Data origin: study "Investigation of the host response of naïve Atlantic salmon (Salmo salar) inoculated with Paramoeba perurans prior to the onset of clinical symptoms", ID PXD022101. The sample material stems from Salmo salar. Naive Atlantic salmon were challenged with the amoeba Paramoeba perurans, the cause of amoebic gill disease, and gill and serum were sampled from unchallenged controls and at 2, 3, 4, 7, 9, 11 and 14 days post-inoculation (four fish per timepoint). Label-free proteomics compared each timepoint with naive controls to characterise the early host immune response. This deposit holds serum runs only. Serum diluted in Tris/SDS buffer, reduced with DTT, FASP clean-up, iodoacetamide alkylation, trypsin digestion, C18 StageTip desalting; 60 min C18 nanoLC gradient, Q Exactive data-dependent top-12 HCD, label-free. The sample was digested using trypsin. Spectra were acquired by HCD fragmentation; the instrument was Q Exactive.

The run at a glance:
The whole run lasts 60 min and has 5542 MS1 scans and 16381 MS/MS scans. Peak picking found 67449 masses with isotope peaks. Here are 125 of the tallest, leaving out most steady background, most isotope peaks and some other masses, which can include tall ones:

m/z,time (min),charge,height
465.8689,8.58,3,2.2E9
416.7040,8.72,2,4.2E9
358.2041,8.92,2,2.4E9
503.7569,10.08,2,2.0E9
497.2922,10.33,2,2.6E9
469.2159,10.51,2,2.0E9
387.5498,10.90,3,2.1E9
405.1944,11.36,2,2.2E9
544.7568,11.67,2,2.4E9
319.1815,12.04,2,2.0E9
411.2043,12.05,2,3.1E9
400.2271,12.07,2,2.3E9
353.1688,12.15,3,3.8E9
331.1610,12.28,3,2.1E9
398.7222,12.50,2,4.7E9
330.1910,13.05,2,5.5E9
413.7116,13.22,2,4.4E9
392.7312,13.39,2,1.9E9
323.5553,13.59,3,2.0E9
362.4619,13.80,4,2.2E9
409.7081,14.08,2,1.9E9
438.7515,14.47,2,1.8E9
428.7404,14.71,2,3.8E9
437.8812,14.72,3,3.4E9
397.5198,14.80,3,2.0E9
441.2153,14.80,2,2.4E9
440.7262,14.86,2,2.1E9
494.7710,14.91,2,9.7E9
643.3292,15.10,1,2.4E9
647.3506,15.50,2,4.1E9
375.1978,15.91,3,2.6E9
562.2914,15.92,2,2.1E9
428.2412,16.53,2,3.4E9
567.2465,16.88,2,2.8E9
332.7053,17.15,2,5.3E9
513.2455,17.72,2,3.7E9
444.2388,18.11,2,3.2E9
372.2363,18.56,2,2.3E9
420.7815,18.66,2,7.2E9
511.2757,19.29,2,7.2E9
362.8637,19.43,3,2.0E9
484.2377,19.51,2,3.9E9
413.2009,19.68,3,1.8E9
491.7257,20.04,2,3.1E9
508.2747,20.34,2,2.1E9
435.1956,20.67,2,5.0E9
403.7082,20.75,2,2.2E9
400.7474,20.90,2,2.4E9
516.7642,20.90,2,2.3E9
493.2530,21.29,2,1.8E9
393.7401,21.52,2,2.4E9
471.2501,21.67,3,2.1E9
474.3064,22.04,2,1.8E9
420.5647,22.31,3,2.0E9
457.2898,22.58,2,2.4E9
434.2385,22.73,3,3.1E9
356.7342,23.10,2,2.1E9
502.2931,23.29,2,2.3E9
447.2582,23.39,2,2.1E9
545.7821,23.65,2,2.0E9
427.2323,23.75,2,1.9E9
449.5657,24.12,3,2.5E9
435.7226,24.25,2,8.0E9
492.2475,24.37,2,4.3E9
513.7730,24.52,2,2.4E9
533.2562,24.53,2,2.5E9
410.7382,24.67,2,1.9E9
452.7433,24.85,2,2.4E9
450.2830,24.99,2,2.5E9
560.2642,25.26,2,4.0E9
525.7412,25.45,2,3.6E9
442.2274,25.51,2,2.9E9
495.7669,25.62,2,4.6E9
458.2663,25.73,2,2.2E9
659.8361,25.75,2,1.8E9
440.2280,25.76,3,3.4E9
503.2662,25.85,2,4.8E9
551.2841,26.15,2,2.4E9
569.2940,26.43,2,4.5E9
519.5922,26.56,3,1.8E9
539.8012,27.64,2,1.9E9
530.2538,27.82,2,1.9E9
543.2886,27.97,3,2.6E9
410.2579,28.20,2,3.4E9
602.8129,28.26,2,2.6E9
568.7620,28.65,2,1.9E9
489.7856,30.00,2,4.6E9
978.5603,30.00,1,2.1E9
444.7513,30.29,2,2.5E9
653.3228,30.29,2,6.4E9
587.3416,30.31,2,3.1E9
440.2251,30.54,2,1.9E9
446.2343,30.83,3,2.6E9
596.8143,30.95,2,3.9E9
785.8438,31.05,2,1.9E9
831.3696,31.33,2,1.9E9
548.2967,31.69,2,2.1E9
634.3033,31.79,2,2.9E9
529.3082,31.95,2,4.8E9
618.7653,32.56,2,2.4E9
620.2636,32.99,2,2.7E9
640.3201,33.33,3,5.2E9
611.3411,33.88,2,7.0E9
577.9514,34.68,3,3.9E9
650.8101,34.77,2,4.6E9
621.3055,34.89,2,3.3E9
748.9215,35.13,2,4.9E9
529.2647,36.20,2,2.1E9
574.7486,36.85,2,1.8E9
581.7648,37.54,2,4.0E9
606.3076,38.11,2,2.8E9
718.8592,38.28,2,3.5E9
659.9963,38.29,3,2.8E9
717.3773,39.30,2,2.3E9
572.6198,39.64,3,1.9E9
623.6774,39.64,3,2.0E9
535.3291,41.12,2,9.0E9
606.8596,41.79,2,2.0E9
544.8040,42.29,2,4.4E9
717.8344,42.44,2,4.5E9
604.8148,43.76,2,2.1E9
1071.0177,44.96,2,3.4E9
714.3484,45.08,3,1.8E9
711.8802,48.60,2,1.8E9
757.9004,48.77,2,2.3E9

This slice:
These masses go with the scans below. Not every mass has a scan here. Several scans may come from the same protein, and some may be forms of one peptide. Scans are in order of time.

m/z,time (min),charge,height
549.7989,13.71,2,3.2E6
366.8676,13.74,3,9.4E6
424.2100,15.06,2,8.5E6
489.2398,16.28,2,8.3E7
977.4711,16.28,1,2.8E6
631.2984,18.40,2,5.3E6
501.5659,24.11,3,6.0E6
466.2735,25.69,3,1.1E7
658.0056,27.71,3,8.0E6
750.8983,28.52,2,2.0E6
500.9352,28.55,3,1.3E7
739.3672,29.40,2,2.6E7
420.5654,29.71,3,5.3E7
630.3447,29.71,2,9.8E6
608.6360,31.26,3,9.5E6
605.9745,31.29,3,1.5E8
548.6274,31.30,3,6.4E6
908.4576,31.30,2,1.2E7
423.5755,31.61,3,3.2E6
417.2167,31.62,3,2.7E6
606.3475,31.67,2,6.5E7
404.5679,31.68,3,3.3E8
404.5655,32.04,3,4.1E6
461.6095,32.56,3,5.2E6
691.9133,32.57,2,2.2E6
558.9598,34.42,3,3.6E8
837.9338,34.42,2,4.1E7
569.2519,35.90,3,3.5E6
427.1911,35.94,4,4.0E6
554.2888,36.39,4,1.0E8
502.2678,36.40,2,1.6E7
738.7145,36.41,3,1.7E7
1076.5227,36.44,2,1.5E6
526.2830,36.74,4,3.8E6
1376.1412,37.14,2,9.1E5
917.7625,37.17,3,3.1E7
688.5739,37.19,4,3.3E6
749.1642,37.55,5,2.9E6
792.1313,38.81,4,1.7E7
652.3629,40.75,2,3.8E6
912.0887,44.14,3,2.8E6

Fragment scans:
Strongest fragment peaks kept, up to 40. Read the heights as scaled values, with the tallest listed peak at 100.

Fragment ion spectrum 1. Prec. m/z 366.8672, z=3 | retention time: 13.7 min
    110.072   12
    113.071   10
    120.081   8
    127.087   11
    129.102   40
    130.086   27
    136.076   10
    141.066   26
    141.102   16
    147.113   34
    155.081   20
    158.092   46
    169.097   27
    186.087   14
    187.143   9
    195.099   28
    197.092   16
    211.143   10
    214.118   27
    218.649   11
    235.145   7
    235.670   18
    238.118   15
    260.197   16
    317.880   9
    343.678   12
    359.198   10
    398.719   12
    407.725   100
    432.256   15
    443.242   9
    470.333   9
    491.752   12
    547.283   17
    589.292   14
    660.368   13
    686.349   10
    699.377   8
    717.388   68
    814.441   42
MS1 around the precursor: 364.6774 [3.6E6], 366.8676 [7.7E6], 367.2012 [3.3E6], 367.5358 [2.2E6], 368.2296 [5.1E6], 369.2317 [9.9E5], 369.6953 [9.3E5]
Marked peaks:
127.087 → PG-28 internal
129.102 → y1-18
130.086 → y1-17
141.102 → AP-28 internal
147.113 → y1
155.081 → PG internal
158.092 → NA-28 internal
169.097 → AP internal
186.087 → NA internal
197.092 → b2-17
214.118 → b2
359.198 → y6^2+
398.719 → y7-18^2+
407.725 → y7^2+
432.256 → y3
443.242 → y8^2+
491.752 → y9-17^2+
547.283 → y4
660.368 → y5
699.377 → y6-18
717.388 → y6
814.441 → y7
What it could be:
1. VNAPGLDREK, almost certain
Protein: Cadherin-1 (LOC106587268, A0A1S3PUT7)

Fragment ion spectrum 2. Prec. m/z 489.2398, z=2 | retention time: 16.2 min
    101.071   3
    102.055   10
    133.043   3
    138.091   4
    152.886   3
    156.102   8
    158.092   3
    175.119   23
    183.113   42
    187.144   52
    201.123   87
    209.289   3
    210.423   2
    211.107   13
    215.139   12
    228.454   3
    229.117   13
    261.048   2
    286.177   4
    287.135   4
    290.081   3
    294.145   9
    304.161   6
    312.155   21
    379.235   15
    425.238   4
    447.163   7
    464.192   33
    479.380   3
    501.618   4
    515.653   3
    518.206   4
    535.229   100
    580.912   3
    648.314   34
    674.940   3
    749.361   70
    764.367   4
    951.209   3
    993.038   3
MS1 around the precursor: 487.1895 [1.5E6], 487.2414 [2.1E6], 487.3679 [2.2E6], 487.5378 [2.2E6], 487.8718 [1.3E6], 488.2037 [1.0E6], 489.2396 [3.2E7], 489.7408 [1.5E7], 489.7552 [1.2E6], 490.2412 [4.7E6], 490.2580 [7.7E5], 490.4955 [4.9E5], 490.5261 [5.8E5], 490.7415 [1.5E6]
Marked peaks:
102.055 → a1
133.043 → immonium C(cam)
158.092 → y1-17
175.119 → y1
187.144 → TL-28 internal
201.123 → a2
211.107 → b2-18
215.139 → TL internal
229.117 → b2
286.177 → TLA internal
287.135 → y2-17
290.081 → C[+57.0215]E internal
304.161 → y2
312.155 → b3-18
425.238 → b4-18
447.163 → y3-17
464.192 → y3
518.206 → y4-17
535.229 → y4
648.314 → y5
749.361 → y6
What it could be:
1. EVTLAC[+57.0215]ER, almost certain
Protein: Beta-2-glycoprotein 1 (LOC106585643, A0A1S3PIP9)

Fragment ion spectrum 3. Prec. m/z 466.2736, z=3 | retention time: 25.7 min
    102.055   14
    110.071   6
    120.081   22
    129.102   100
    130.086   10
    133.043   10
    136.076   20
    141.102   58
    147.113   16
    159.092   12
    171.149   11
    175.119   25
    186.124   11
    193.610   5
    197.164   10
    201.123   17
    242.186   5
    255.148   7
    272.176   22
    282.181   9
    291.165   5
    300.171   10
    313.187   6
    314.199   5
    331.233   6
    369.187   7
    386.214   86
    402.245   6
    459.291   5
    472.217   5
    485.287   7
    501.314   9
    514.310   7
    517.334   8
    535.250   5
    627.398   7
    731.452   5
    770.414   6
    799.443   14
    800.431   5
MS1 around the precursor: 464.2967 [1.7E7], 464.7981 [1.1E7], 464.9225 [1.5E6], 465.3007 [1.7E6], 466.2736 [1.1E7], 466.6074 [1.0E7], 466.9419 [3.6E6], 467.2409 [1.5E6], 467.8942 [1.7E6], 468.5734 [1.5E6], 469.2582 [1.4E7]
Marked peaks:
141.102 → b2-18^2+
159.092 → immonium W
175.119 → y1
193.610 → y3^2+
242.186 → LK internal
272.176 → IW-28 internal
282.181 → b2-17
300.171 → IW internal
314.199 → y5^2+
369.187 → y3-17
386.214 → y3
472.217 → WIGD internal
485.287 → b3
514.310 → y4
627.398 → y5
770.414 → b6
799.443 → y7
What it could be:
1. K[+57.0215]IWIGDLKPNR, about even
2. [+57.0215]-KIWIGDLKPNR, less likely
Localization is not certain.
Protein: Beta-2-glycoprotein 1 (LOC106585643, A0A1S3PIP9), if the peptide is right

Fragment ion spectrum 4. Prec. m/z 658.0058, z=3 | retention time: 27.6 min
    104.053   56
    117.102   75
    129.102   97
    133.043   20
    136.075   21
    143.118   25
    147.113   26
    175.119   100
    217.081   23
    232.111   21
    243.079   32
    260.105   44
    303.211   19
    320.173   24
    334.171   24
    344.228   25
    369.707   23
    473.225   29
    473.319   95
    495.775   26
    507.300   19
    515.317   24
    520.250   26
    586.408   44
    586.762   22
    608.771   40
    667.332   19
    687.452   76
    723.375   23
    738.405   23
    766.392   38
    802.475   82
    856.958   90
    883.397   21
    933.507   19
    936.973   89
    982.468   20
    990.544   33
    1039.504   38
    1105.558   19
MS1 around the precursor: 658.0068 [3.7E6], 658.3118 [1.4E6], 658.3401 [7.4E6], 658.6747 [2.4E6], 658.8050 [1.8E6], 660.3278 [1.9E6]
Marked peaks:
104.053 → immonium M
133.043 → immonium C(cam)
175.119 → y1
217.081 → TD internal
232.111 → a2
260.105 → b2
303.211 → y2
334.171 → b6^2+
344.228 → y6^2+
473.225 → b4
473.319 → y4
495.775 → y9^2+
520.250 → b10^2+
586.408 → y5
667.332 → b6
687.452 → y6
738.405 → a7
766.392 → b7
802.475 → y7
856.958 → y16^2+
933.507 → y8
936.973 → y17^2+
982.468 → b9
990.544 → y9
1039.504 → b10
1105.558 → y10
What it could be:
1. VC[+57.0215]GRPPVTDGMDTLGLKR, almost certain
Protein: Beta-2-glycoprotein 1 (LOC106585643, A0A1S3PIP9)

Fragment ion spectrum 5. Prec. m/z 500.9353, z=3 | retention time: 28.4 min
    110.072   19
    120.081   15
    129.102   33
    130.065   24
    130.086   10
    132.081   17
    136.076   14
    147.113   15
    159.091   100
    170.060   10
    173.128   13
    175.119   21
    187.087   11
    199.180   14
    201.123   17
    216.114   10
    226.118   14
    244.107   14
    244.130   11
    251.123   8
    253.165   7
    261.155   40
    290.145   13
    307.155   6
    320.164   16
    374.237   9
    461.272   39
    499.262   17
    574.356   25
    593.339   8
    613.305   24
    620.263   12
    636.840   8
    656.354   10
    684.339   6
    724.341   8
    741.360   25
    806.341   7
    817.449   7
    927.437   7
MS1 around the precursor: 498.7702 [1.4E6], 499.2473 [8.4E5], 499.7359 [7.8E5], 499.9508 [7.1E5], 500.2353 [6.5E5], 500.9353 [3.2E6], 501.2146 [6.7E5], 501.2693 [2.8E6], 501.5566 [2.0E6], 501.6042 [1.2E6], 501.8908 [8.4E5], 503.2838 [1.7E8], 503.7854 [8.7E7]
Marked peaks:
129.102 → y1-18
130.086 → y1-17
147.113 → y1
159.091 → immonium W
173.128 → LS-28 internal
201.123 → LS internal
216.114 → GW-28 internal
244.107 → GW internal
244.130 → y2-17
253.165 → b2-17
261.155 → y2
307.155 → b5^2+
374.237 → y3
461.272 → y4
499.262 → b4
574.356 → y5
613.305 → b5
684.339 → b6
724.341 → b7-17
741.360 → b7
817.449 → y7
927.437 → b8
What it could be:
1. IRNDNAGWLSINK, almost certain
Protein: Cadherin-1 (LOC106587268, A0A1S3PUT7)

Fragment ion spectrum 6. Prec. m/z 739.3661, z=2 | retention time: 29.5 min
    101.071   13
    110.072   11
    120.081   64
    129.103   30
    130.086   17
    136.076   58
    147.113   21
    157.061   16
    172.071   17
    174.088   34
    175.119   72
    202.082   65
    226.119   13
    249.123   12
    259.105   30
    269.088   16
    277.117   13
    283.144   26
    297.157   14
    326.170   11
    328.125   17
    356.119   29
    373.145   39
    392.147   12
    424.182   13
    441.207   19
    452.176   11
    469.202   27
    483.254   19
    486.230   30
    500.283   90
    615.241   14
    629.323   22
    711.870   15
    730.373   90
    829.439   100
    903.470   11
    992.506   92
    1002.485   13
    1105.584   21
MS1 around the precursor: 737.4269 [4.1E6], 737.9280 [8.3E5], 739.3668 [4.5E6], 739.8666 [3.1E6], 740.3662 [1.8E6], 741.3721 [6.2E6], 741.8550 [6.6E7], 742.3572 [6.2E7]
Marked peaks:
136.076 → immonium Y
172.071 → GN internal
174.088 → a2
175.119 → y1
202.082 → b2
259.105 → b3
326.170 → PLD internal
356.119 → b4-17
373.145 → b4
469.202 → b5-17
483.254 → y4-17
486.230 → b5
500.283 → y4
629.323 → y5
730.373 → y6
829.439 → y7
992.506 → y8
1105.584 → y9
What it could be:
1. NSGNLYVTEPLDR, almost certain
Protein: Cadherin-1 (LOC106587268, A0A1S3PUT7)

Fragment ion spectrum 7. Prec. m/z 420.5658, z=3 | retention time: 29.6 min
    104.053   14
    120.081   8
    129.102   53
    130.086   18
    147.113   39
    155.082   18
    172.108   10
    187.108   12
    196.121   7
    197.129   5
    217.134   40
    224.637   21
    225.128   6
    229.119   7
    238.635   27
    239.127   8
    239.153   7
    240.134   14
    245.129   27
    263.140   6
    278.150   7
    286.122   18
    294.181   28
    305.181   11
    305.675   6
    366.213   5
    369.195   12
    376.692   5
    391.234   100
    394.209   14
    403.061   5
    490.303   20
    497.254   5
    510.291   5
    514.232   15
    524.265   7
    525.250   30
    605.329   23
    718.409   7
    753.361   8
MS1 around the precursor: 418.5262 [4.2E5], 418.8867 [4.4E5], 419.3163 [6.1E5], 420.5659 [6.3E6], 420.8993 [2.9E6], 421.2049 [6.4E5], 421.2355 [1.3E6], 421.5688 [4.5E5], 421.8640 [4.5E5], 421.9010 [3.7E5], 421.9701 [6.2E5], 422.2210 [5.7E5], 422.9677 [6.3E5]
Marked peaks:
104.053 → immonium M
120.081 → b2-18^2+
129.102 → y1-18
130.086 → y1-17
147.113 → y1
155.082 → PG internal
196.121 → y3^2+
197.129 → VP internal
217.134 → PF-28 internal
229.119 → ID internal
239.153 → b2-18
240.134 → b2-17
245.129 → PF internal
286.122 → PGM internal
294.181 → y2
376.692 → b7-18^2+
391.234 → y3
394.209 → b4-17
490.303 → y4
514.232 → PGMID internal
524.265 → b5-18
525.250 → b5-17
605.329 → y5
718.409 → y6
753.361 → b7-17
What it could be:
1. QKPGMIDVPFK, almost certain
Protein: Beta-2-glycoprotein 1 (LOC106585643, A0A1S3PIP9)

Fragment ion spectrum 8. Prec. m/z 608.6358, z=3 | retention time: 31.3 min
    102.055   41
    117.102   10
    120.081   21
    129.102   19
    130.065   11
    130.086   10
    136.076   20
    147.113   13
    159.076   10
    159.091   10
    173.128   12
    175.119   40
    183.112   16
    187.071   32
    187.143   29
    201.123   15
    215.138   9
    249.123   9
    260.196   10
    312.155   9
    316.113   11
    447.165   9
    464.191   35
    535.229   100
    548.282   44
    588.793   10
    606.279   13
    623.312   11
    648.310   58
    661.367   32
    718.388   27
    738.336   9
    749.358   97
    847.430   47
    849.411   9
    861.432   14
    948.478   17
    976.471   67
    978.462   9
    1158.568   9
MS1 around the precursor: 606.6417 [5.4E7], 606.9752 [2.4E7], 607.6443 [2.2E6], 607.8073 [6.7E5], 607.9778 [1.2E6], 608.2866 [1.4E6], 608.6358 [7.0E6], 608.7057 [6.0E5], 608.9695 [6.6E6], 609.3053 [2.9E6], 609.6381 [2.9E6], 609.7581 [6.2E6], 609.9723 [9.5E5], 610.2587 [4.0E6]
Against scan 2, this peptide measures about 846.42 Da heavier. Shared peaks include that scan's y1, y3, y4, y5 and y6.
Marked peaks:
102.055 → immonium E
120.081 → b2-17^2+
136.076 → immonium Y
159.076 → GE-28 internal
173.128 → VT-28 internal
175.119 → y1
183.112 → VT-18 internal
187.071 → GE internal
187.143 → TL-28 internal
201.123 → VT internal
215.138 → TL internal
316.113 → GEE internal
447.165 → y3-17
464.191 → y3
535.229 → y4
548.282 → b4
588.793 → b10^2+
648.310 → y5
661.367 → b5
718.388 → b6
749.358 → y6
847.430 → b7
948.478 → a8
976.471 → b8
1158.568 → b10-18
What it could be:
1. RVYEIGEEVTLAC[+57.0215]ER, almost certain
Protein: Beta-2-glycoprotein 1 (LOC106585643, A0A1S3PIP9)

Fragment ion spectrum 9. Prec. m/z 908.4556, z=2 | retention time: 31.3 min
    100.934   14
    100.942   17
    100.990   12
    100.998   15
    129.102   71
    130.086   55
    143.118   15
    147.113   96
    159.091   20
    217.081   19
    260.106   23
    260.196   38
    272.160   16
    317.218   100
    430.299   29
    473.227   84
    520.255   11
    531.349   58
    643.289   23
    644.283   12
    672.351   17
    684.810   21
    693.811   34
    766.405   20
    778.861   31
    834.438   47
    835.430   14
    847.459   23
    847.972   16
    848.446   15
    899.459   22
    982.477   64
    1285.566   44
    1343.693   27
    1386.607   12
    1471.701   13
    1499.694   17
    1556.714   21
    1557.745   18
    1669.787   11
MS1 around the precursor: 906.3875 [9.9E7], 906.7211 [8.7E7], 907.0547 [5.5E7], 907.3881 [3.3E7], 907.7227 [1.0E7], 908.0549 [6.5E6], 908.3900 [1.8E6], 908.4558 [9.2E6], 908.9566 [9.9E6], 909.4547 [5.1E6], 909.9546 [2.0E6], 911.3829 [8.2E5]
Compared with scan 4, the neutral mass is about 156.10 Da lighter. Shared peaks include that scan's b2, b4, b7, b9 and b10^2+. Moved by the same mass: scan 4's y2 to 147.113 (y1 here), y4 to 317.218 (y3 here), y5 to 430.299 (y4 here), y6 to 531.349 (y5 here), y9 to 834.438 (y8 here).
Marked peaks:
129.102 → y1-18
130.086 → y1-17
147.113 → y1
217.081 → TD internal
260.106 → b2
260.196 → y2
272.160 → TLG internal
317.218 → y3
430.299 → y4
473.227 → b4
520.255 → b10^2+
531.349 → y5
643.289 → b12^2+
672.351 → y13^2+
684.810 → b13-18^2+
693.811 → b13^2+
766.405 → b7
778.861 → b15^2+
834.438 → y8
899.459 → prec-18^2+
982.477 → b9
1285.566 → b12
1343.693 → y13
1386.607 → b13
1471.701 → a14
1499.694 → b14
1556.714 → b15
1669.787 → b16
What it could be:
1. VC[+57.0215]GRPPVTDGMDTLGLK, almost certain
Protein: Beta-2-glycoprotein 1 (LOC106585643, A0A1S3PIP9)

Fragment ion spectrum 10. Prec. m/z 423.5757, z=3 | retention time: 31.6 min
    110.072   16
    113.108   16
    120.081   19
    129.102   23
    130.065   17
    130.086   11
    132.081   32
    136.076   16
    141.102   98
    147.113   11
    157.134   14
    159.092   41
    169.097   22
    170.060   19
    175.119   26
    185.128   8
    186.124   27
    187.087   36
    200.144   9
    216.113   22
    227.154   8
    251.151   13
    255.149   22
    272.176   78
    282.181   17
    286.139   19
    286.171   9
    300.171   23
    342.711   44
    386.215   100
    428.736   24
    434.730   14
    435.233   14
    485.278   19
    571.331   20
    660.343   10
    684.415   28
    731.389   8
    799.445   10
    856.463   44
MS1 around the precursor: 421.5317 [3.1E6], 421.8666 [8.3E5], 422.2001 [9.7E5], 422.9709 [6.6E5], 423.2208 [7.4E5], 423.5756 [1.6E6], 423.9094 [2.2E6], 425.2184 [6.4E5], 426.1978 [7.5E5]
Marked peaks:
159.092 → immonium W
175.119 → y1
272.176 → a2
286.139 → IGD internal
286.171 → y4^2+
300.171 → b2
342.711 → y5^2+
386.215 → y3
428.736 → y7^2+
485.278 → y8^2+
571.331 → y4
684.415 → y5
799.445 → y6
856.463 → y7
What it could be:
1. IWIGDLK[+57.0215]PNR, highly likely
Protein: Beta-2-glycoprotein 1 (LOC106585643, A0A1S3PIP9)

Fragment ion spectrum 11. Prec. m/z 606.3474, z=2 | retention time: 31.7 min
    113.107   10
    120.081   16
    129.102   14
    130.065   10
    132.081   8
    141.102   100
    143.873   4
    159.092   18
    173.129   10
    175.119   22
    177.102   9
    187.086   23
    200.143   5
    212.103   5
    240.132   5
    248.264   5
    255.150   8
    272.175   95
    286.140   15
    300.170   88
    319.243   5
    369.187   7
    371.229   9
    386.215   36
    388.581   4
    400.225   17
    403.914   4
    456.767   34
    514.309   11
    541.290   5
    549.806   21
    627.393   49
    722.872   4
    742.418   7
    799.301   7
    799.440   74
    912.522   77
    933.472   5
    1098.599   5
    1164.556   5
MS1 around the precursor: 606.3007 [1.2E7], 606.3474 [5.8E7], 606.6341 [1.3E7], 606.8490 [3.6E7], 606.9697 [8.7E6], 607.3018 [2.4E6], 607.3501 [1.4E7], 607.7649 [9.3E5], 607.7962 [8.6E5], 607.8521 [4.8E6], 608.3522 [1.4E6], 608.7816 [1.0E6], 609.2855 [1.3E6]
Relative to scan 10, the neutral mass is about 57.03 Da lighter. Recurring here: that scan's b2, y1 and y3. Shifted by that mass, divided by the ion's charge: scan 10's y4 to 514.309, y5 to 627.393, y6 to 742.418, y7 to 799.440, y7^2+ to 400.225.
Marked peaks:
159.092 → immonium W
175.119 → y1
212.103 → PN internal
272.175 → a2
286.140 → IGD internal
300.170 → b2
369.187 → y3-17
386.215 → y3
400.225 → y7^2+
456.767 → y8^2+
514.309 → y4
541.290 → y9-17^2+
549.806 → y9^2+
627.393 → y5
742.418 → y6
799.440 → y7
912.522 → y8
1098.599 → y9
What it could be:
1. IWIGDLKPNR, almost certain
Protein: Beta-2-glycoprotein 1 (LOC106585643, A0A1S3PIP9)

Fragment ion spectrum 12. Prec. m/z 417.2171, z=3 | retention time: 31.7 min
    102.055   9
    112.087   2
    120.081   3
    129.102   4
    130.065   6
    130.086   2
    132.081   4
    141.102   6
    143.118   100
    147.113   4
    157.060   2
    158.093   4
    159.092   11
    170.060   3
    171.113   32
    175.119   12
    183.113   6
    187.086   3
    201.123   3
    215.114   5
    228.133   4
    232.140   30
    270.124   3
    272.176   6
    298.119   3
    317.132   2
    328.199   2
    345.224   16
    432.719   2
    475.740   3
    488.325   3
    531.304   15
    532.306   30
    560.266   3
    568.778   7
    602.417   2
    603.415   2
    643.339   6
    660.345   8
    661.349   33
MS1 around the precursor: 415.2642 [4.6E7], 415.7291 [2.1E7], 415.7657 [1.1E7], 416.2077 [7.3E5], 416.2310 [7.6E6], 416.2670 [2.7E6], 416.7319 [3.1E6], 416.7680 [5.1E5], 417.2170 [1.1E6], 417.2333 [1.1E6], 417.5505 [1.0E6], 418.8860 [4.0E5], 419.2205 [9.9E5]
Marked peaks:
112.087 → immonium R-17
158.093 → y1-17
159.092 → immonium W
175.119 → y1
272.176 → a2
432.719 → b7^2+
475.740 → y8^2+
560.266 → y9-17^2+
568.778 → y9^2+
What it could be:
1. IWIGDLKPNR with a calcium ion in place of two protons (+37.947 Da) (unlocalised), about even
Protein: Beta-2-glycoprotein 1 (LOC106585643, A0A1S3PIP9), if the peptide is right

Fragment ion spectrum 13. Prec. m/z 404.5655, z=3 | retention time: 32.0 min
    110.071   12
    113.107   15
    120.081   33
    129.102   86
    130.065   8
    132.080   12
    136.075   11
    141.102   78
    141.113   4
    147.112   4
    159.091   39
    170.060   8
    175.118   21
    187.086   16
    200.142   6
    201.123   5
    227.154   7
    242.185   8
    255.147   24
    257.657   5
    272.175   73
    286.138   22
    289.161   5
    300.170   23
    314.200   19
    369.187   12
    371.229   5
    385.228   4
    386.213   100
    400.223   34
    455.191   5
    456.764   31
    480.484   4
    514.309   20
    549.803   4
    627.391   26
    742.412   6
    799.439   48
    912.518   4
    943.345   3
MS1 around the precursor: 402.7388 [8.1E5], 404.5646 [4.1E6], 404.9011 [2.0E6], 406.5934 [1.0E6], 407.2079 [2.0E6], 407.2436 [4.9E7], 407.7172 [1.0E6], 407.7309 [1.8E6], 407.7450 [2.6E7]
The same neutral mass as scan 11, in a different charge state and at about the same time. The peaks in common include that scan's y4, y5, y6, y7, y7^2+, y8, y8^2+ and y9^2+.
Marked peaks:
159.091 → immonium W
175.118 → y1
242.185 → LK internal
257.657 → y4^2+
272.175 → a2
286.138 → IGD internal
289.161 → y2
300.170 → b2
314.200 → y5^2+
369.187 → y3-17
386.213 → y3
400.223 → y7^2+
456.764 → y8^2+
514.309 → y4
549.803 → y9^2+
627.391 → y5
742.412 → y6
799.439 → y7
912.518 → y8
What it could be:
1. IWIGDLKPNR, highly likely
Protein: Beta-2-glycoprotein 1 (LOC106585643, A0A1S3PIP9)

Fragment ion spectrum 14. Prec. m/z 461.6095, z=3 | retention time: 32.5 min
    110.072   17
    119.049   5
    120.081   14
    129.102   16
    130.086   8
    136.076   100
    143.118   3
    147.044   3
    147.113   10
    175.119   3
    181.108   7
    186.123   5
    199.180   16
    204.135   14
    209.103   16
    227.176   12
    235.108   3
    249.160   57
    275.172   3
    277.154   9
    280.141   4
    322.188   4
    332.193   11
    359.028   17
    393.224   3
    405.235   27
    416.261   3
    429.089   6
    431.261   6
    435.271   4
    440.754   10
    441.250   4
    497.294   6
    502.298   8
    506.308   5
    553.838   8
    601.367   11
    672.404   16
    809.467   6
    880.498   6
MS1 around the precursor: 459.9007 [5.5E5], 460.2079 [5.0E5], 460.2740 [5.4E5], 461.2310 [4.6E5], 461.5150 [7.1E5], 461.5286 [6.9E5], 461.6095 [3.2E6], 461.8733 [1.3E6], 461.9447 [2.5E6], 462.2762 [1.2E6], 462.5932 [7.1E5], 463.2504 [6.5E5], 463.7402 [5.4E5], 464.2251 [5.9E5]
Marked peaks:
110.072 → immonium H
129.102 → y1-18
130.086 → y1-17
136.076 → immonium Y
147.113 → y1
181.108 → AH-28 internal
186.123 → y2-18
199.180 → IL-28 internal
204.135 → y2
209.103 → AH internal
227.176 → IL internal
249.160 → a2
275.172 → y3
277.154 → b2
280.141 → AHA internal
322.188 → LAH internal
332.193 → y4
393.224 → LAHA internal
405.235 → y9^2+
431.261 → y5
435.271 → LLAH internal
440.754 → y10^2+
497.294 → y11^2+
502.298 → y6
553.838 → y12^2+
601.367 → y7
672.404 → y8
809.467 → y9
880.498 → y10
What it could be:
1. YILLAHAVAVGAGK, almost certain
Protein: a variant or close relative of Cadherin-1 (LOC106587268, A0A1S3PUT7)

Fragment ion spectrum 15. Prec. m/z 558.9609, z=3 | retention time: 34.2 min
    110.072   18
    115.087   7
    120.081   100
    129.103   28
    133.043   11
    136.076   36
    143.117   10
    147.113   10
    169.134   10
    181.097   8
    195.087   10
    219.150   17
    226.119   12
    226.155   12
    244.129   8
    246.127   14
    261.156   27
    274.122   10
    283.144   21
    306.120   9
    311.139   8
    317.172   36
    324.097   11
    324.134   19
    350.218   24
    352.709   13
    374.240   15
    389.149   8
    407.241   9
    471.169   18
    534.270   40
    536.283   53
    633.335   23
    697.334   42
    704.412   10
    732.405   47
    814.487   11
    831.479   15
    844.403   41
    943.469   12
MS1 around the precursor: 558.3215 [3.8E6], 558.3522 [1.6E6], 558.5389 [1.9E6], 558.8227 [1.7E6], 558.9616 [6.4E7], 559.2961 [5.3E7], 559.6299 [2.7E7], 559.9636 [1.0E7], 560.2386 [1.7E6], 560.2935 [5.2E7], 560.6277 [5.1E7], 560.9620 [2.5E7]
Marked peaks:
110.072 → immonium H
120.081 → immonium F
129.103 → y1-18
133.043 → immonium C(cam)
136.076 → immonium Y
147.113 → y1
195.087 → HG internal
244.129 → y2-17
246.127 → C[+57.0215]L-28 internal
261.156 → y2
274.122 → C[+57.0215]L internal
283.144 → FY-28 internal
311.139 → FY internal
317.172 → b6^2+
350.218 → b3
374.240 → y3
407.241 → b4
471.169 → FYC[+57.0215] internal
534.270 → y4
536.283 → b5
633.335 → b6
697.334 → y5
704.412 → a7
732.405 → b7
831.479 → b8
844.403 → y6
943.469 → y7
What it could be:
1. VLHGEPVVFYC[+57.0215]LNK, almost certain
Protein: Beta-2-glycoprotein 1 (LOC106585643, A0A1S3PIP9)

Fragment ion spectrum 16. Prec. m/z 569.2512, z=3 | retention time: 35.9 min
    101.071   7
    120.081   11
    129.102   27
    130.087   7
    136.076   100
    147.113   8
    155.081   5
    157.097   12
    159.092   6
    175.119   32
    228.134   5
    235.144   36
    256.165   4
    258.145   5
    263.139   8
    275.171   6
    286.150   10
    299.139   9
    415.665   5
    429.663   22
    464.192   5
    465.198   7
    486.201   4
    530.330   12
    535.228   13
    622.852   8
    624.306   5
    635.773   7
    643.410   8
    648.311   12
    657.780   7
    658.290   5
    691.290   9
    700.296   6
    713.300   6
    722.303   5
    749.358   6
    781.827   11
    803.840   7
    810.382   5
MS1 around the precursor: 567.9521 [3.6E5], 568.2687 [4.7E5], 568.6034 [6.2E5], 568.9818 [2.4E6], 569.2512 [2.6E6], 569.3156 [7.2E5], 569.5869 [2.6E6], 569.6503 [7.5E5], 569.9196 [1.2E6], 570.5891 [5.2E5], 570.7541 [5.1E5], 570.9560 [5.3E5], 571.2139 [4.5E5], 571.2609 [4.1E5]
Compared with scan 8, this peptide measures about 118.15 Da lighter. The peaks in common include that scan's y1, y3, y4, y5 and y6.
Marked peaks:
136.076 → immonium Y
175.119 → y1
235.144 → a2
263.139 → b2
286.150 → y2-18
464.192 → y3
535.228 → y4
648.311 → y5
657.780 → y11^2+
713.300 → y12-18^2+
722.303 → y12^2+
749.358 → y6
803.840 → y13^2+
What it could be:
1. VYEIGEEVTLAC[+57.0215]ER with a calcium ion in place of two protons (+37.947 Da) (unlocalised), highly likely
Protein: Beta-2-glycoprotein 1 (LOC106585643, A0A1S3PIP9)

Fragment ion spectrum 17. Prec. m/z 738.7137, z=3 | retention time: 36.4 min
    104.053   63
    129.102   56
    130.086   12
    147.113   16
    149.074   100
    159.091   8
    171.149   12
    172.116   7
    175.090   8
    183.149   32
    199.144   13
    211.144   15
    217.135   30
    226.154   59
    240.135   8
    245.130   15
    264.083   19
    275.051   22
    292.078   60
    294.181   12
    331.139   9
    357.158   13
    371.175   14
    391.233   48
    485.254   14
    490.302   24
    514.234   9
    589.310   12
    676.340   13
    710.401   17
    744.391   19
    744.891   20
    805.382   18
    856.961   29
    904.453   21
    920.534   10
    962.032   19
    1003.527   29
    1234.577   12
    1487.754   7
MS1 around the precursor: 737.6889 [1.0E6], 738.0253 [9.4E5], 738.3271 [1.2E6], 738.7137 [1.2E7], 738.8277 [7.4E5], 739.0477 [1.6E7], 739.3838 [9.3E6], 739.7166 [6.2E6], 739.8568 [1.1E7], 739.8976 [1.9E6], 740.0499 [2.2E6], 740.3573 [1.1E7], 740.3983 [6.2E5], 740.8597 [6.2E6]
Against scan 7, this peptide measures about 954.44 Da heavier. The peaks in common include that scan's y1, y2, y3 and y4.
Marked peaks:
104.053 → immonium M
129.102 → y1-18
130.086 → y1-17
147.113 → y1
264.083 → a2
292.078 → b2
294.181 → y2
357.158 → PMQ internal
371.175 → C[+57.0215]PL internal
391.233 → y3
485.254 → KPMQ internal
490.302 → y4
514.234 → PGMID internal
710.401 → PKPMQK internal
744.391 → y13^2+
744.891 → y13^2+ M+1
856.961 → y15^2+
962.032 → y17^2+
1003.527 → y9
What it could be:
1. MC[+57.0215]PLPKPMQKPGMIDVPFK, highly likely
Protein: Beta-2-glycoprotein 1 (LOC106585643, A0A1S3PIP9)

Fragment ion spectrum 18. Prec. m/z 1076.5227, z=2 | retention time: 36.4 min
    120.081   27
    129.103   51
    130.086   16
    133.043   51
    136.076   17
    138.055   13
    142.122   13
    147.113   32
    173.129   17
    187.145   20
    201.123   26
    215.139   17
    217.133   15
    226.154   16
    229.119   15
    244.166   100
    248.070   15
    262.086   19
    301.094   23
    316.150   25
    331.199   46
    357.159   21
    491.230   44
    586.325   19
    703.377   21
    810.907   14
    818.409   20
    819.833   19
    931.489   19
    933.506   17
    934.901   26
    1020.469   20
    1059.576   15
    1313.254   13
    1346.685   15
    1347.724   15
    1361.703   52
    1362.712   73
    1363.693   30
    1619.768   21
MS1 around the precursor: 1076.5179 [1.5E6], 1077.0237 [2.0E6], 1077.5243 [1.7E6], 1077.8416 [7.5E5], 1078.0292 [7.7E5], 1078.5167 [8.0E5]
Marked peaks:
129.103 → y1-18
130.086 → y1-17
133.043 → immonium C(cam)
147.113 → y1
187.145 → a2
215.139 → b2
226.154 → y2-18
244.166 → y2
331.199 → y3
357.159 → b3-18
491.230 → y4
703.377 → y6
818.409 → y7
931.489 → y8
1059.576 → y9
What it could be:
1. ITC[+57.0215]SASGEWTKLDLVC[+57.0215]SPK, almost certain
Protein: Beta-2-glycoprotein 1 (LOC106585643, A0A1S3PIP9)

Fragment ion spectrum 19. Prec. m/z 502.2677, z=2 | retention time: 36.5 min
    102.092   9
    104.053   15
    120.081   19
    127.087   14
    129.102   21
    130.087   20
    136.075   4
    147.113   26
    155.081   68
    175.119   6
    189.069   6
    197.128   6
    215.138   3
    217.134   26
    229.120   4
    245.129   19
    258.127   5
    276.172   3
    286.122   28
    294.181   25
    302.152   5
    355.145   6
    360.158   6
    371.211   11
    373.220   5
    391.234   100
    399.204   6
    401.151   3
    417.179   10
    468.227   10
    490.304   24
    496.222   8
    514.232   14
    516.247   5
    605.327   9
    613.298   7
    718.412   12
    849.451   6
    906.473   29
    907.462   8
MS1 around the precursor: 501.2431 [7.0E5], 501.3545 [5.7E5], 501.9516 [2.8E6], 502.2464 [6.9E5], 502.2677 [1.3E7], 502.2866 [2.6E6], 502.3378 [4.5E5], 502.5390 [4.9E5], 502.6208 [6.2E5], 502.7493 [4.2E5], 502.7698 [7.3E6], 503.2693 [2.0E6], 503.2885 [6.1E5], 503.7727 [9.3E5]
Relative to scan 7, the neutral mass is about 256.15 Da lighter. Recurring here: that scan's y1, y2, y3, y4, y5 and y6.
Marked peaks:
104.053 → immonium M
120.081 → immonium F
127.087 → a2
129.102 → y1-18
130.087 → y1-17
147.113 → y1
155.081 → b2
189.069 → GM internal
197.128 → VP internal
217.134 → PF-28 internal
229.120 → ID internal
245.129 → PF internal
258.127 → a3
276.172 → y2-18
286.122 → b3
294.181 → y2
302.152 → GMI internal
360.158 → MID internal
371.211 → a4
373.220 → y3-18
391.234 → y3
399.204 → b4
417.179 → GMID internal
490.304 → y4
496.222 → b5-18
514.232 → b5
605.327 → y5
613.298 → b6
718.412 → y6
849.451 → y7
906.473 → y8
What it could be:
1. PGMIDVPFK, almost certain
Protein: Beta-2-glycoprotein 1 (LOC106585643, A0A1S3PIP9)

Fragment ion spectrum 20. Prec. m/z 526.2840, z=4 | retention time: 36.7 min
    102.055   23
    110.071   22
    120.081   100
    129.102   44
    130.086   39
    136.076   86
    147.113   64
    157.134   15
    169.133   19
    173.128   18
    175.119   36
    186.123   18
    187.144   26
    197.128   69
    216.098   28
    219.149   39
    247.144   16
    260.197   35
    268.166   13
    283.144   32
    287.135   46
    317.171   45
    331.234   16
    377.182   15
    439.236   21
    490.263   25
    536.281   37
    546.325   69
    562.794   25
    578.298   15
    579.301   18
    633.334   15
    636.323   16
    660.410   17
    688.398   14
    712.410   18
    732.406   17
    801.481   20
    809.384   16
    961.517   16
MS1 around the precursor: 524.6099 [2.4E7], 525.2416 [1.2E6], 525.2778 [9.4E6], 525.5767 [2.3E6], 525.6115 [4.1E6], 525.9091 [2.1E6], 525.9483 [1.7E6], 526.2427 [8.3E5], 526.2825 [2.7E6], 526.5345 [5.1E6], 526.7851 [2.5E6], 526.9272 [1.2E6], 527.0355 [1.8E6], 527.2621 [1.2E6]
Relative to scan 15, the neutral mass is about 427.25 Da heavier. Recurring here: that scan's b5, b6, b6^2+, b7 and y1. Moved by the same mass: that scan's y2 to 688.398 (y5 here), y3 to 801.481 (y6 here), y4 to 961.517 (y7 here).
Marked peaks:
102.055 → immonium E
110.071 → immonium H
120.081 → immonium F
129.102 → y1-18
130.086 → y1-17
136.076 → immonium Y
147.113 → y1
169.133 → PV-28 internal
197.128 → PV internal
219.149 → VF-28 internal
247.144 → VF internal
260.197 → y2
317.171 → b6^2+
536.281 → b5
562.794 → y8^2+
633.334 → b6
636.323 → y9^2+
688.398 → y5
732.406 → b7
801.481 → y6
961.517 → y7
What it could be:
1. VLHGEPVVFYC[+57.0215]LNK[+57.0215]ELK, more likely than not
2. VLHGEPVVFYC[+57.0215]LNKE[+57.0215]LK, less likely
Localization is not certain.
Protein: Beta-2-glycoprotein 1 (LOC106585643, A0A1S3PIP9), if the peptide is right

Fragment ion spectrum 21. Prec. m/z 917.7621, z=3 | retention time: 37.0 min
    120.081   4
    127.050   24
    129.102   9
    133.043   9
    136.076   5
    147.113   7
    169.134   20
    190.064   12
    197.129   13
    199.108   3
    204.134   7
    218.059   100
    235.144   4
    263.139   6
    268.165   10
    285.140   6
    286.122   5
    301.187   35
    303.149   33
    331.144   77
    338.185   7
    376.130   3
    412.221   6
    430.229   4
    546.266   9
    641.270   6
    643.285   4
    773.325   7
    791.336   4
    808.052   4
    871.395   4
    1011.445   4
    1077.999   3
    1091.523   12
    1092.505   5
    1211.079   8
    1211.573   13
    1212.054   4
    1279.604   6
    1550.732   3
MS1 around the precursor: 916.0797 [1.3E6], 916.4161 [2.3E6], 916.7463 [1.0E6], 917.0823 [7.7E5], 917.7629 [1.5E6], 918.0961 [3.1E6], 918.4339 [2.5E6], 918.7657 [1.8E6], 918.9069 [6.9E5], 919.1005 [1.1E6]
Marked peaks:
120.081 → immonium F
129.102 → y1-18
133.043 → a1
147.113 → y1
169.134 → PV-28 internal
190.064 → a2
197.129 → PV internal
199.108 → TP internal
204.134 → y2
218.059 → b2
268.165 → GIP internal
301.187 → y3
303.149 → a3
331.144 → b3
376.130 → SQC[+57.0215] internal
412.221 → y4-18
430.229 → y4
546.266 → y9^2+
643.285 → PVASQC[+57.0215] internal
791.336 → PEC[+57.0215]FKE internal
1091.523 → y9
1211.079 → y22^2+
1211.573 → y22^2+ M+1
1279.604 → y11
1550.732 → y14
What it could be:
1. C[+57.0215]GIPVASQC[+57.0215]IDGTLSTPEC[+57.0215]FKEPGK, highly likely
Protein: Beta-2-glycoprotein 1 (LOC106585643, A0A1S3PIP9)

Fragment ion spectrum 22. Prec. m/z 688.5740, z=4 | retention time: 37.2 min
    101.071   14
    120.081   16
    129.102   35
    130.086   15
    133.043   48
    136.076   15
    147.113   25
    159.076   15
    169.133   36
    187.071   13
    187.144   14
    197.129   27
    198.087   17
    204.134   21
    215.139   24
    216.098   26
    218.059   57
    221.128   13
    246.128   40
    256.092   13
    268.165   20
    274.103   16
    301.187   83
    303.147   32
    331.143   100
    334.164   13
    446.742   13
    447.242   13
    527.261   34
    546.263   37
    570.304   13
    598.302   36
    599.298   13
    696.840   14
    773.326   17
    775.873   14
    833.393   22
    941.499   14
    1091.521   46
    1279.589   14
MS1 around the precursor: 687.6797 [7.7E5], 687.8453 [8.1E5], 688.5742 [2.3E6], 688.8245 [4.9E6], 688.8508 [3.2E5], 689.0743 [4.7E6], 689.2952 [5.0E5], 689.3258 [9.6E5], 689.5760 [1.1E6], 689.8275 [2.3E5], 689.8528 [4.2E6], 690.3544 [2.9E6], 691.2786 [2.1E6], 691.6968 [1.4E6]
The same neutral mass as scan 21, in a different charge state and at about the same time. Shared peaks include scan 21's b2, b3, y1, y2, y3, y9, y9^2+ and y11.
Marked peaks:
101.071 → immonium Q
120.081 → immonium F
129.102 → y1-18
130.086 → y1-17
133.043 → a1
147.113 → y1
159.076 → AS internal
169.133 → PV-28 internal
187.144 → TL-28 internal
197.129 → PV internal
198.087 → SQ-18 internal
204.134 → y2
215.139 → TL internal
216.098 → SQ internal
218.059 → b2
256.092 → DGT-18 internal
268.165 → GIP internal
274.103 → DGT internal
301.187 → y3
303.147 → a3
331.143 → b3
527.261 → b5
546.263 → y9^2+
570.304 → a6
598.302 → b6
696.840 → y12^2+
775.873 → y14^2+
833.393 → y15^2+
1091.521 → y9
1279.589 → y11
What it could be:
1. C[+57.0215]GIPVASQC[+57.0215]IDGTLSTPEC[+57.0215]FKEPGK, almost certain
Protein: Beta-2-glycoprotein 1 (LOC106585643, A0A1S3PIP9)

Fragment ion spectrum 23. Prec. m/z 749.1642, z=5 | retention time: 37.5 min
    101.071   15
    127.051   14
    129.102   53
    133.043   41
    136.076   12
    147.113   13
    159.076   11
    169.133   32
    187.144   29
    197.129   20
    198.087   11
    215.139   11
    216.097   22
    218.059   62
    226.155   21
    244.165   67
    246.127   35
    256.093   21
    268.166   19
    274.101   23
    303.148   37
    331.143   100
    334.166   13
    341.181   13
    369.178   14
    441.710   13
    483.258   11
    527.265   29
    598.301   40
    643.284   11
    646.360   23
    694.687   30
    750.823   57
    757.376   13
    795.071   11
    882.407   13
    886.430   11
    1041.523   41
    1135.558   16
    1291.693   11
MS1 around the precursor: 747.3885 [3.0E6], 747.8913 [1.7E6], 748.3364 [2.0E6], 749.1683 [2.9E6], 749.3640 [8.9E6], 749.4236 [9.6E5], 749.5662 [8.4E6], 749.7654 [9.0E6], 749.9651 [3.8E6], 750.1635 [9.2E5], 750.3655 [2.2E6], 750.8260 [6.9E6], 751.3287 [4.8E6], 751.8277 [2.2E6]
Relative to scan 22, the neutral mass is about 990.52 Da heavier. Shared peaks include that scan's b2, b3, b5, b6 and y1. Shifted by that mass, divided by the ion's charge: scan 22's y3 to 1291.693 (y11 here), y9^2+ to 1041.523 (y17^2+ here).
Marked peaks:
101.071 → immonium Q
129.102 → y1-18
133.043 → a1
136.076 → immonium Y
147.113 → y1
159.076 → AS internal
169.133 → PV-28 internal
187.144 → TL-28 internal
197.129 → PV internal
198.087 → SQ-18 internal
215.139 → TL internal
216.097 → SQ internal
218.059 → b2
226.155 → y2-18
244.165 → y2
256.093 → DGT-18 internal
268.166 → GIP internal
274.101 → DGT internal
303.148 → a3
331.143 → b3
483.258 → PVASQ internal
527.265 → b5
598.301 → b6
643.284 → PVASQC[+57.0215] internal
646.360 → y11^2+
694.687 → y17^3+
757.376 → y19^3+
795.071 → y20^3+
1041.523 → y17^2+
1135.558 → y19^2+
1291.693 → y11
What it could be:
1. C[+57.0215]GIPVASQC[+57.0215]IDGTLSTPEC[+57.0215]FKEPGKMEYTLKPK, highly likely
Protein: Beta-2-glycoprotein 1 (LOC106585643, A0A1S3PIP9)

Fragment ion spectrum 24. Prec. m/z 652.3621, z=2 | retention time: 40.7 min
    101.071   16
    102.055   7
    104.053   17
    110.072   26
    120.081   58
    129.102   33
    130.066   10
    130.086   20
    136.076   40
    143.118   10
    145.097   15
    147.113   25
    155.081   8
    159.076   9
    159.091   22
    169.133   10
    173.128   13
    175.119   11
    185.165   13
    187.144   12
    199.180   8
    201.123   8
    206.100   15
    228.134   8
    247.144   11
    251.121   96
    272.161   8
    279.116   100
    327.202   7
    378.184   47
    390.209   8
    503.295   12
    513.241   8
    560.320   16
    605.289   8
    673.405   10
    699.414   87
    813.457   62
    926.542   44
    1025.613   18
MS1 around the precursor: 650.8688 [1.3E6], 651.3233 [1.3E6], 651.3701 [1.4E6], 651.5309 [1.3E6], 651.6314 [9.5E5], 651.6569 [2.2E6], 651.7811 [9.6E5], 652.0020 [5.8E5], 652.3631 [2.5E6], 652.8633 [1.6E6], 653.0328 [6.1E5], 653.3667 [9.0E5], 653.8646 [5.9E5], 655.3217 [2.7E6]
Marked peaks:
104.053 → immonium M
120.081 → immonium F
159.076 → TG internal
173.128 → VT-28 internal
175.119 → y1
201.123 → VT internal
228.134 → IN internal
247.144 → FV internal
251.121 → a2
279.116 → b2
327.202 → VIN internal
378.184 → b3
503.295 → y5
699.414 → y7
813.457 → y8
926.542 → y9
1025.613 → y10
What it could be:
1. MFVINPVTGGIR, almost certain
Protein: Cadherin-1 (LOC106587268, A0A1S3PUT7)

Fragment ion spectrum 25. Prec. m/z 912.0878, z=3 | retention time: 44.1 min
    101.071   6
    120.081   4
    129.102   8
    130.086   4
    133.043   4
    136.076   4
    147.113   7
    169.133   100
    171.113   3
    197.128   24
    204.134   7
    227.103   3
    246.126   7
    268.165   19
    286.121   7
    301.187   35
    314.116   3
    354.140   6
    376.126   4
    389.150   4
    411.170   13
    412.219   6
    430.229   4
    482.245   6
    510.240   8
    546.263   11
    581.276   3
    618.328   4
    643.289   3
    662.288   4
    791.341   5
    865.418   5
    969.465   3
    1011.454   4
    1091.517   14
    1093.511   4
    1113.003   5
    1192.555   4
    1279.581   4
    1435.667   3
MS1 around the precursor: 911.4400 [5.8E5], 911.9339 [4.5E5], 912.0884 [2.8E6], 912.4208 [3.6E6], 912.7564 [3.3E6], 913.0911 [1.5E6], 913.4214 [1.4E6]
Relative to scan 21, this peptide measures about 17.02 Da lighter. The peaks in common include that scan's y1, y2, y3, y4, y9 and y9^2+. Moved by the same mass: scan 21's b3 to 314.116.
Marked peaks:
101.071 → immonium Q
120.081 → immonium F
129.102 → y1-18
130.086 → y1-17
133.043 → immonium C(cam)
147.113 → y1
204.134 → y2
268.165 → GIP internal
286.121 → a3
301.187 → y3
314.116 → b3
376.126 → SQC[+57.0215] internal
389.150 → C[+57.0215]ID internal
411.170 → b4
412.219 → y4-18
430.229 → y4
482.245 → a5
510.240 → b5
546.263 → y9^2+
581.276 → b6
643.289 → PVASQC[+57.0215] internal
791.341 → PEC[+57.0215]FKE internal
865.418 → y7
1091.517 → y9
1113.003 → y20^2+
1192.555 → y10
What it could be:
1. C[+39.9949]GIPVASQC[+57.0215]IDGTLSTPEC[+57.0215]FKEPGK, more likely than not
Protein: Beta-2-glycoprotein 1 (LOC106585643, A0A1S3PIP9), if the peptide is right

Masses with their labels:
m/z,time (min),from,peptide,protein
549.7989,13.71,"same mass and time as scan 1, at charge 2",VNAPGLDREK,Cadherin-1 (A0A1S3PUT7)
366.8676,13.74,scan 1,VNAPGLDREK,Cadherin-1 (A0A1S3PUT7)
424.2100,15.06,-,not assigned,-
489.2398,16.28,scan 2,EVTLAC[+57.0215]ER,Beta-2-glycoprotein 1 (A0A1S3PIP9)
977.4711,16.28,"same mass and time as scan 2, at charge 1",EVTLAC[+57.0215]ER,Beta-2-glycoprotein 1 (A0A1S3PIP9)
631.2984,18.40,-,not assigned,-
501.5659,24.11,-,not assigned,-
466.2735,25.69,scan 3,K[+57.0215]IWIGDLKPNR (uncertain),"Beta-2-glycoprotein 1 (A0A1S3PIP9), if the peptide is right"
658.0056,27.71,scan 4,VC[+57.0215]GRPPVTDGMDTLGLKR,Beta-2-glycoprotein 1 (A0A1S3PIP9)
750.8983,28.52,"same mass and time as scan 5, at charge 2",IRNDNAGWLSINK,Cadherin-1 (A0A1S3PUT7)
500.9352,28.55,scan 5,IRNDNAGWLSINK,Cadherin-1 (A0A1S3PUT7)
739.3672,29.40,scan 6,NSGNLYVTEPLDR,Cadherin-1 (A0A1S3PUT7)
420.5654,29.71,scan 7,QKPGMIDVPFK,Beta-2-glycoprotein 1 (A0A1S3PIP9)
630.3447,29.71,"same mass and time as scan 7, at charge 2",QKPGMIDVPFK,Beta-2-glycoprotein 1 (A0A1S3PIP9)
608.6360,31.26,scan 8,RVYEIGEEVTLAC[+57.0215]ER,Beta-2-glycoprotein 1 (A0A1S3PIP9)
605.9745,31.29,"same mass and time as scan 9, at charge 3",VC[+57.0215]GRPPVTDGMDTLGLK,Beta-2-glycoprotein 1 (A0A1S3PIP9)
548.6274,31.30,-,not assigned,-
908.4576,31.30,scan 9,VC[+57.0215]GRPPVTDGMDTLGLK,Beta-2-glycoprotein 1 (A0A1S3PIP9)
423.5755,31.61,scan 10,IWIGDLK[+57.0215]PNR,Beta-2-glycoprotein 1 (A0A1S3PIP9)
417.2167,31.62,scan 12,IWIGDLKPNR with a calcium ion in place of two protons (+37.947 Da) (unlocalised) (only a guess),"Beta-2-glycoprotein 1 (A0A1S3PIP9), if the peptide is right"
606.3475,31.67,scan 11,IWIGDLKPNR,Beta-2-glycoprotein 1 (A0A1S3PIP9)
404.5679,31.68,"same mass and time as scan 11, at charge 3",IWIGDLKPNR,Beta-2-glycoprotein 1 (A0A1S3PIP9)
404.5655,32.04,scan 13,IWIGDLKPNR,Beta-2-glycoprotein 1 (A0A1S3PIP9)
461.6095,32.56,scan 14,YILLAHAVAVGAGK,a variant or close relative of Cadherin-1 (A0A1S3PUT7)
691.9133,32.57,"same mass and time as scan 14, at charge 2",YILLAHAVAVGAGK,a variant or close relative of Cadherin-1 (A0A1S3PUT7)
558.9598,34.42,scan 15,VLHGEPVVFYC[+57.0215]LNK,Beta-2-glycoprotein 1 (A0A1S3PIP9)
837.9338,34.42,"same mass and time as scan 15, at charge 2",VLHGEPVVFYC[+57.0215]LNK,Beta-2-glycoprotein 1 (A0A1S3PIP9)
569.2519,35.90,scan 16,"VYEIGEEVTLAC[+57.0215]ER and a calcium ion in place of two protons (+37.947 Da), position not fixed by the fragments",Beta-2-glycoprotein 1 (A0A1S3PIP9)
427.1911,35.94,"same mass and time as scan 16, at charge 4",VYEIGEEVTLAC[+57.0215]ER with a calcium ion in place of two protons (+37.947 Da) (unlocalised),Beta-2-glycoprotein 1 (A0A1S3PIP9)
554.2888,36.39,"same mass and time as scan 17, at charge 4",MC[+57.0215]PLPKPMQKPGMIDVPFK,Beta-2-glycoprotein 1 (A0A1S3PIP9)
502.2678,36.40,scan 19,PGMIDVPFK,Beta-2-glycoprotein 1 (A0A1S3PIP9)
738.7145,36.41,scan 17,MC[+57.0215]PLPKPMQKPGMIDVPFK,Beta-2-glycoprotein 1 (A0A1S3PIP9)
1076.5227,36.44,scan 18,ITC[+57.0215]SASGEWTKLDLVC[+57.0215]SPK,Beta-2-glycoprotein 1 (A0A1S3PIP9)
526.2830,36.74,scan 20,VLHGEPVVFYC[+57.0215]LNK[+57.0215]ELK (uncertain),"Beta-2-glycoprotein 1 (A0A1S3PIP9), if the peptide is right"
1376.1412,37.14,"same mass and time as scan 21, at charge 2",C[+57.0215]GIPVASQC[+57.0215]IDGTLSTPEC[+57.0215]FKEPGK,Beta-2-glycoprotein 1 (A0A1S3PIP9)
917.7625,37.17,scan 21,C[+57.0215]GIPVASQC[+57.0215]IDGTLSTPEC[+57.0215]FKEPGK,Beta-2-glycoprotein 1 (A0A1S3PIP9)
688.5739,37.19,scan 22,C[+57.0215]GIPVASQC[+57.0215]IDGTLSTPEC[+57.0215]FKEPGK,Beta-2-glycoprotein 1 (A0A1S3PIP9)
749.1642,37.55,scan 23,C[+57.0215]GIPVASQC[+57.0215]IDGTLSTPEC[+57.0215]FKEPGKMEYTLKPK,Beta-2-glycoprotein 1 (A0A1S3PIP9)
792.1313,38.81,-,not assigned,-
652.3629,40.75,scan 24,MFVINPVTGGIR,Cadherin-1 (A0A1S3PUT7)
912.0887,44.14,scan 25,C[+39.9949]GIPVASQC[+57.0215]IDGTLSTPEC[+57.0215]FKEPGK (uncertain),"Beta-2-glycoprotein 1 (A0A1S3PIP9), if the peptide is right"

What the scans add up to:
- Scans 1, 5, 6, 14 and 24: 5 peptides of Cadherin-1 (LOC106587268, A0A1S3PUT7) or of its close relatives.
- Scans 2, 4, 7, 8, 9, 10, 11, 13, 15, 16, 17, 18, 19, 21, 22 and 23: 13 peptides of Beta-2-glycoprotein 1 (LOC106585643, A0A1S3PIP9). These scans cover residues 24-55, 67-104, 282-305 and 309-341 of its 356 residues. Scans 3, 12, 20 and 25 may belong here too.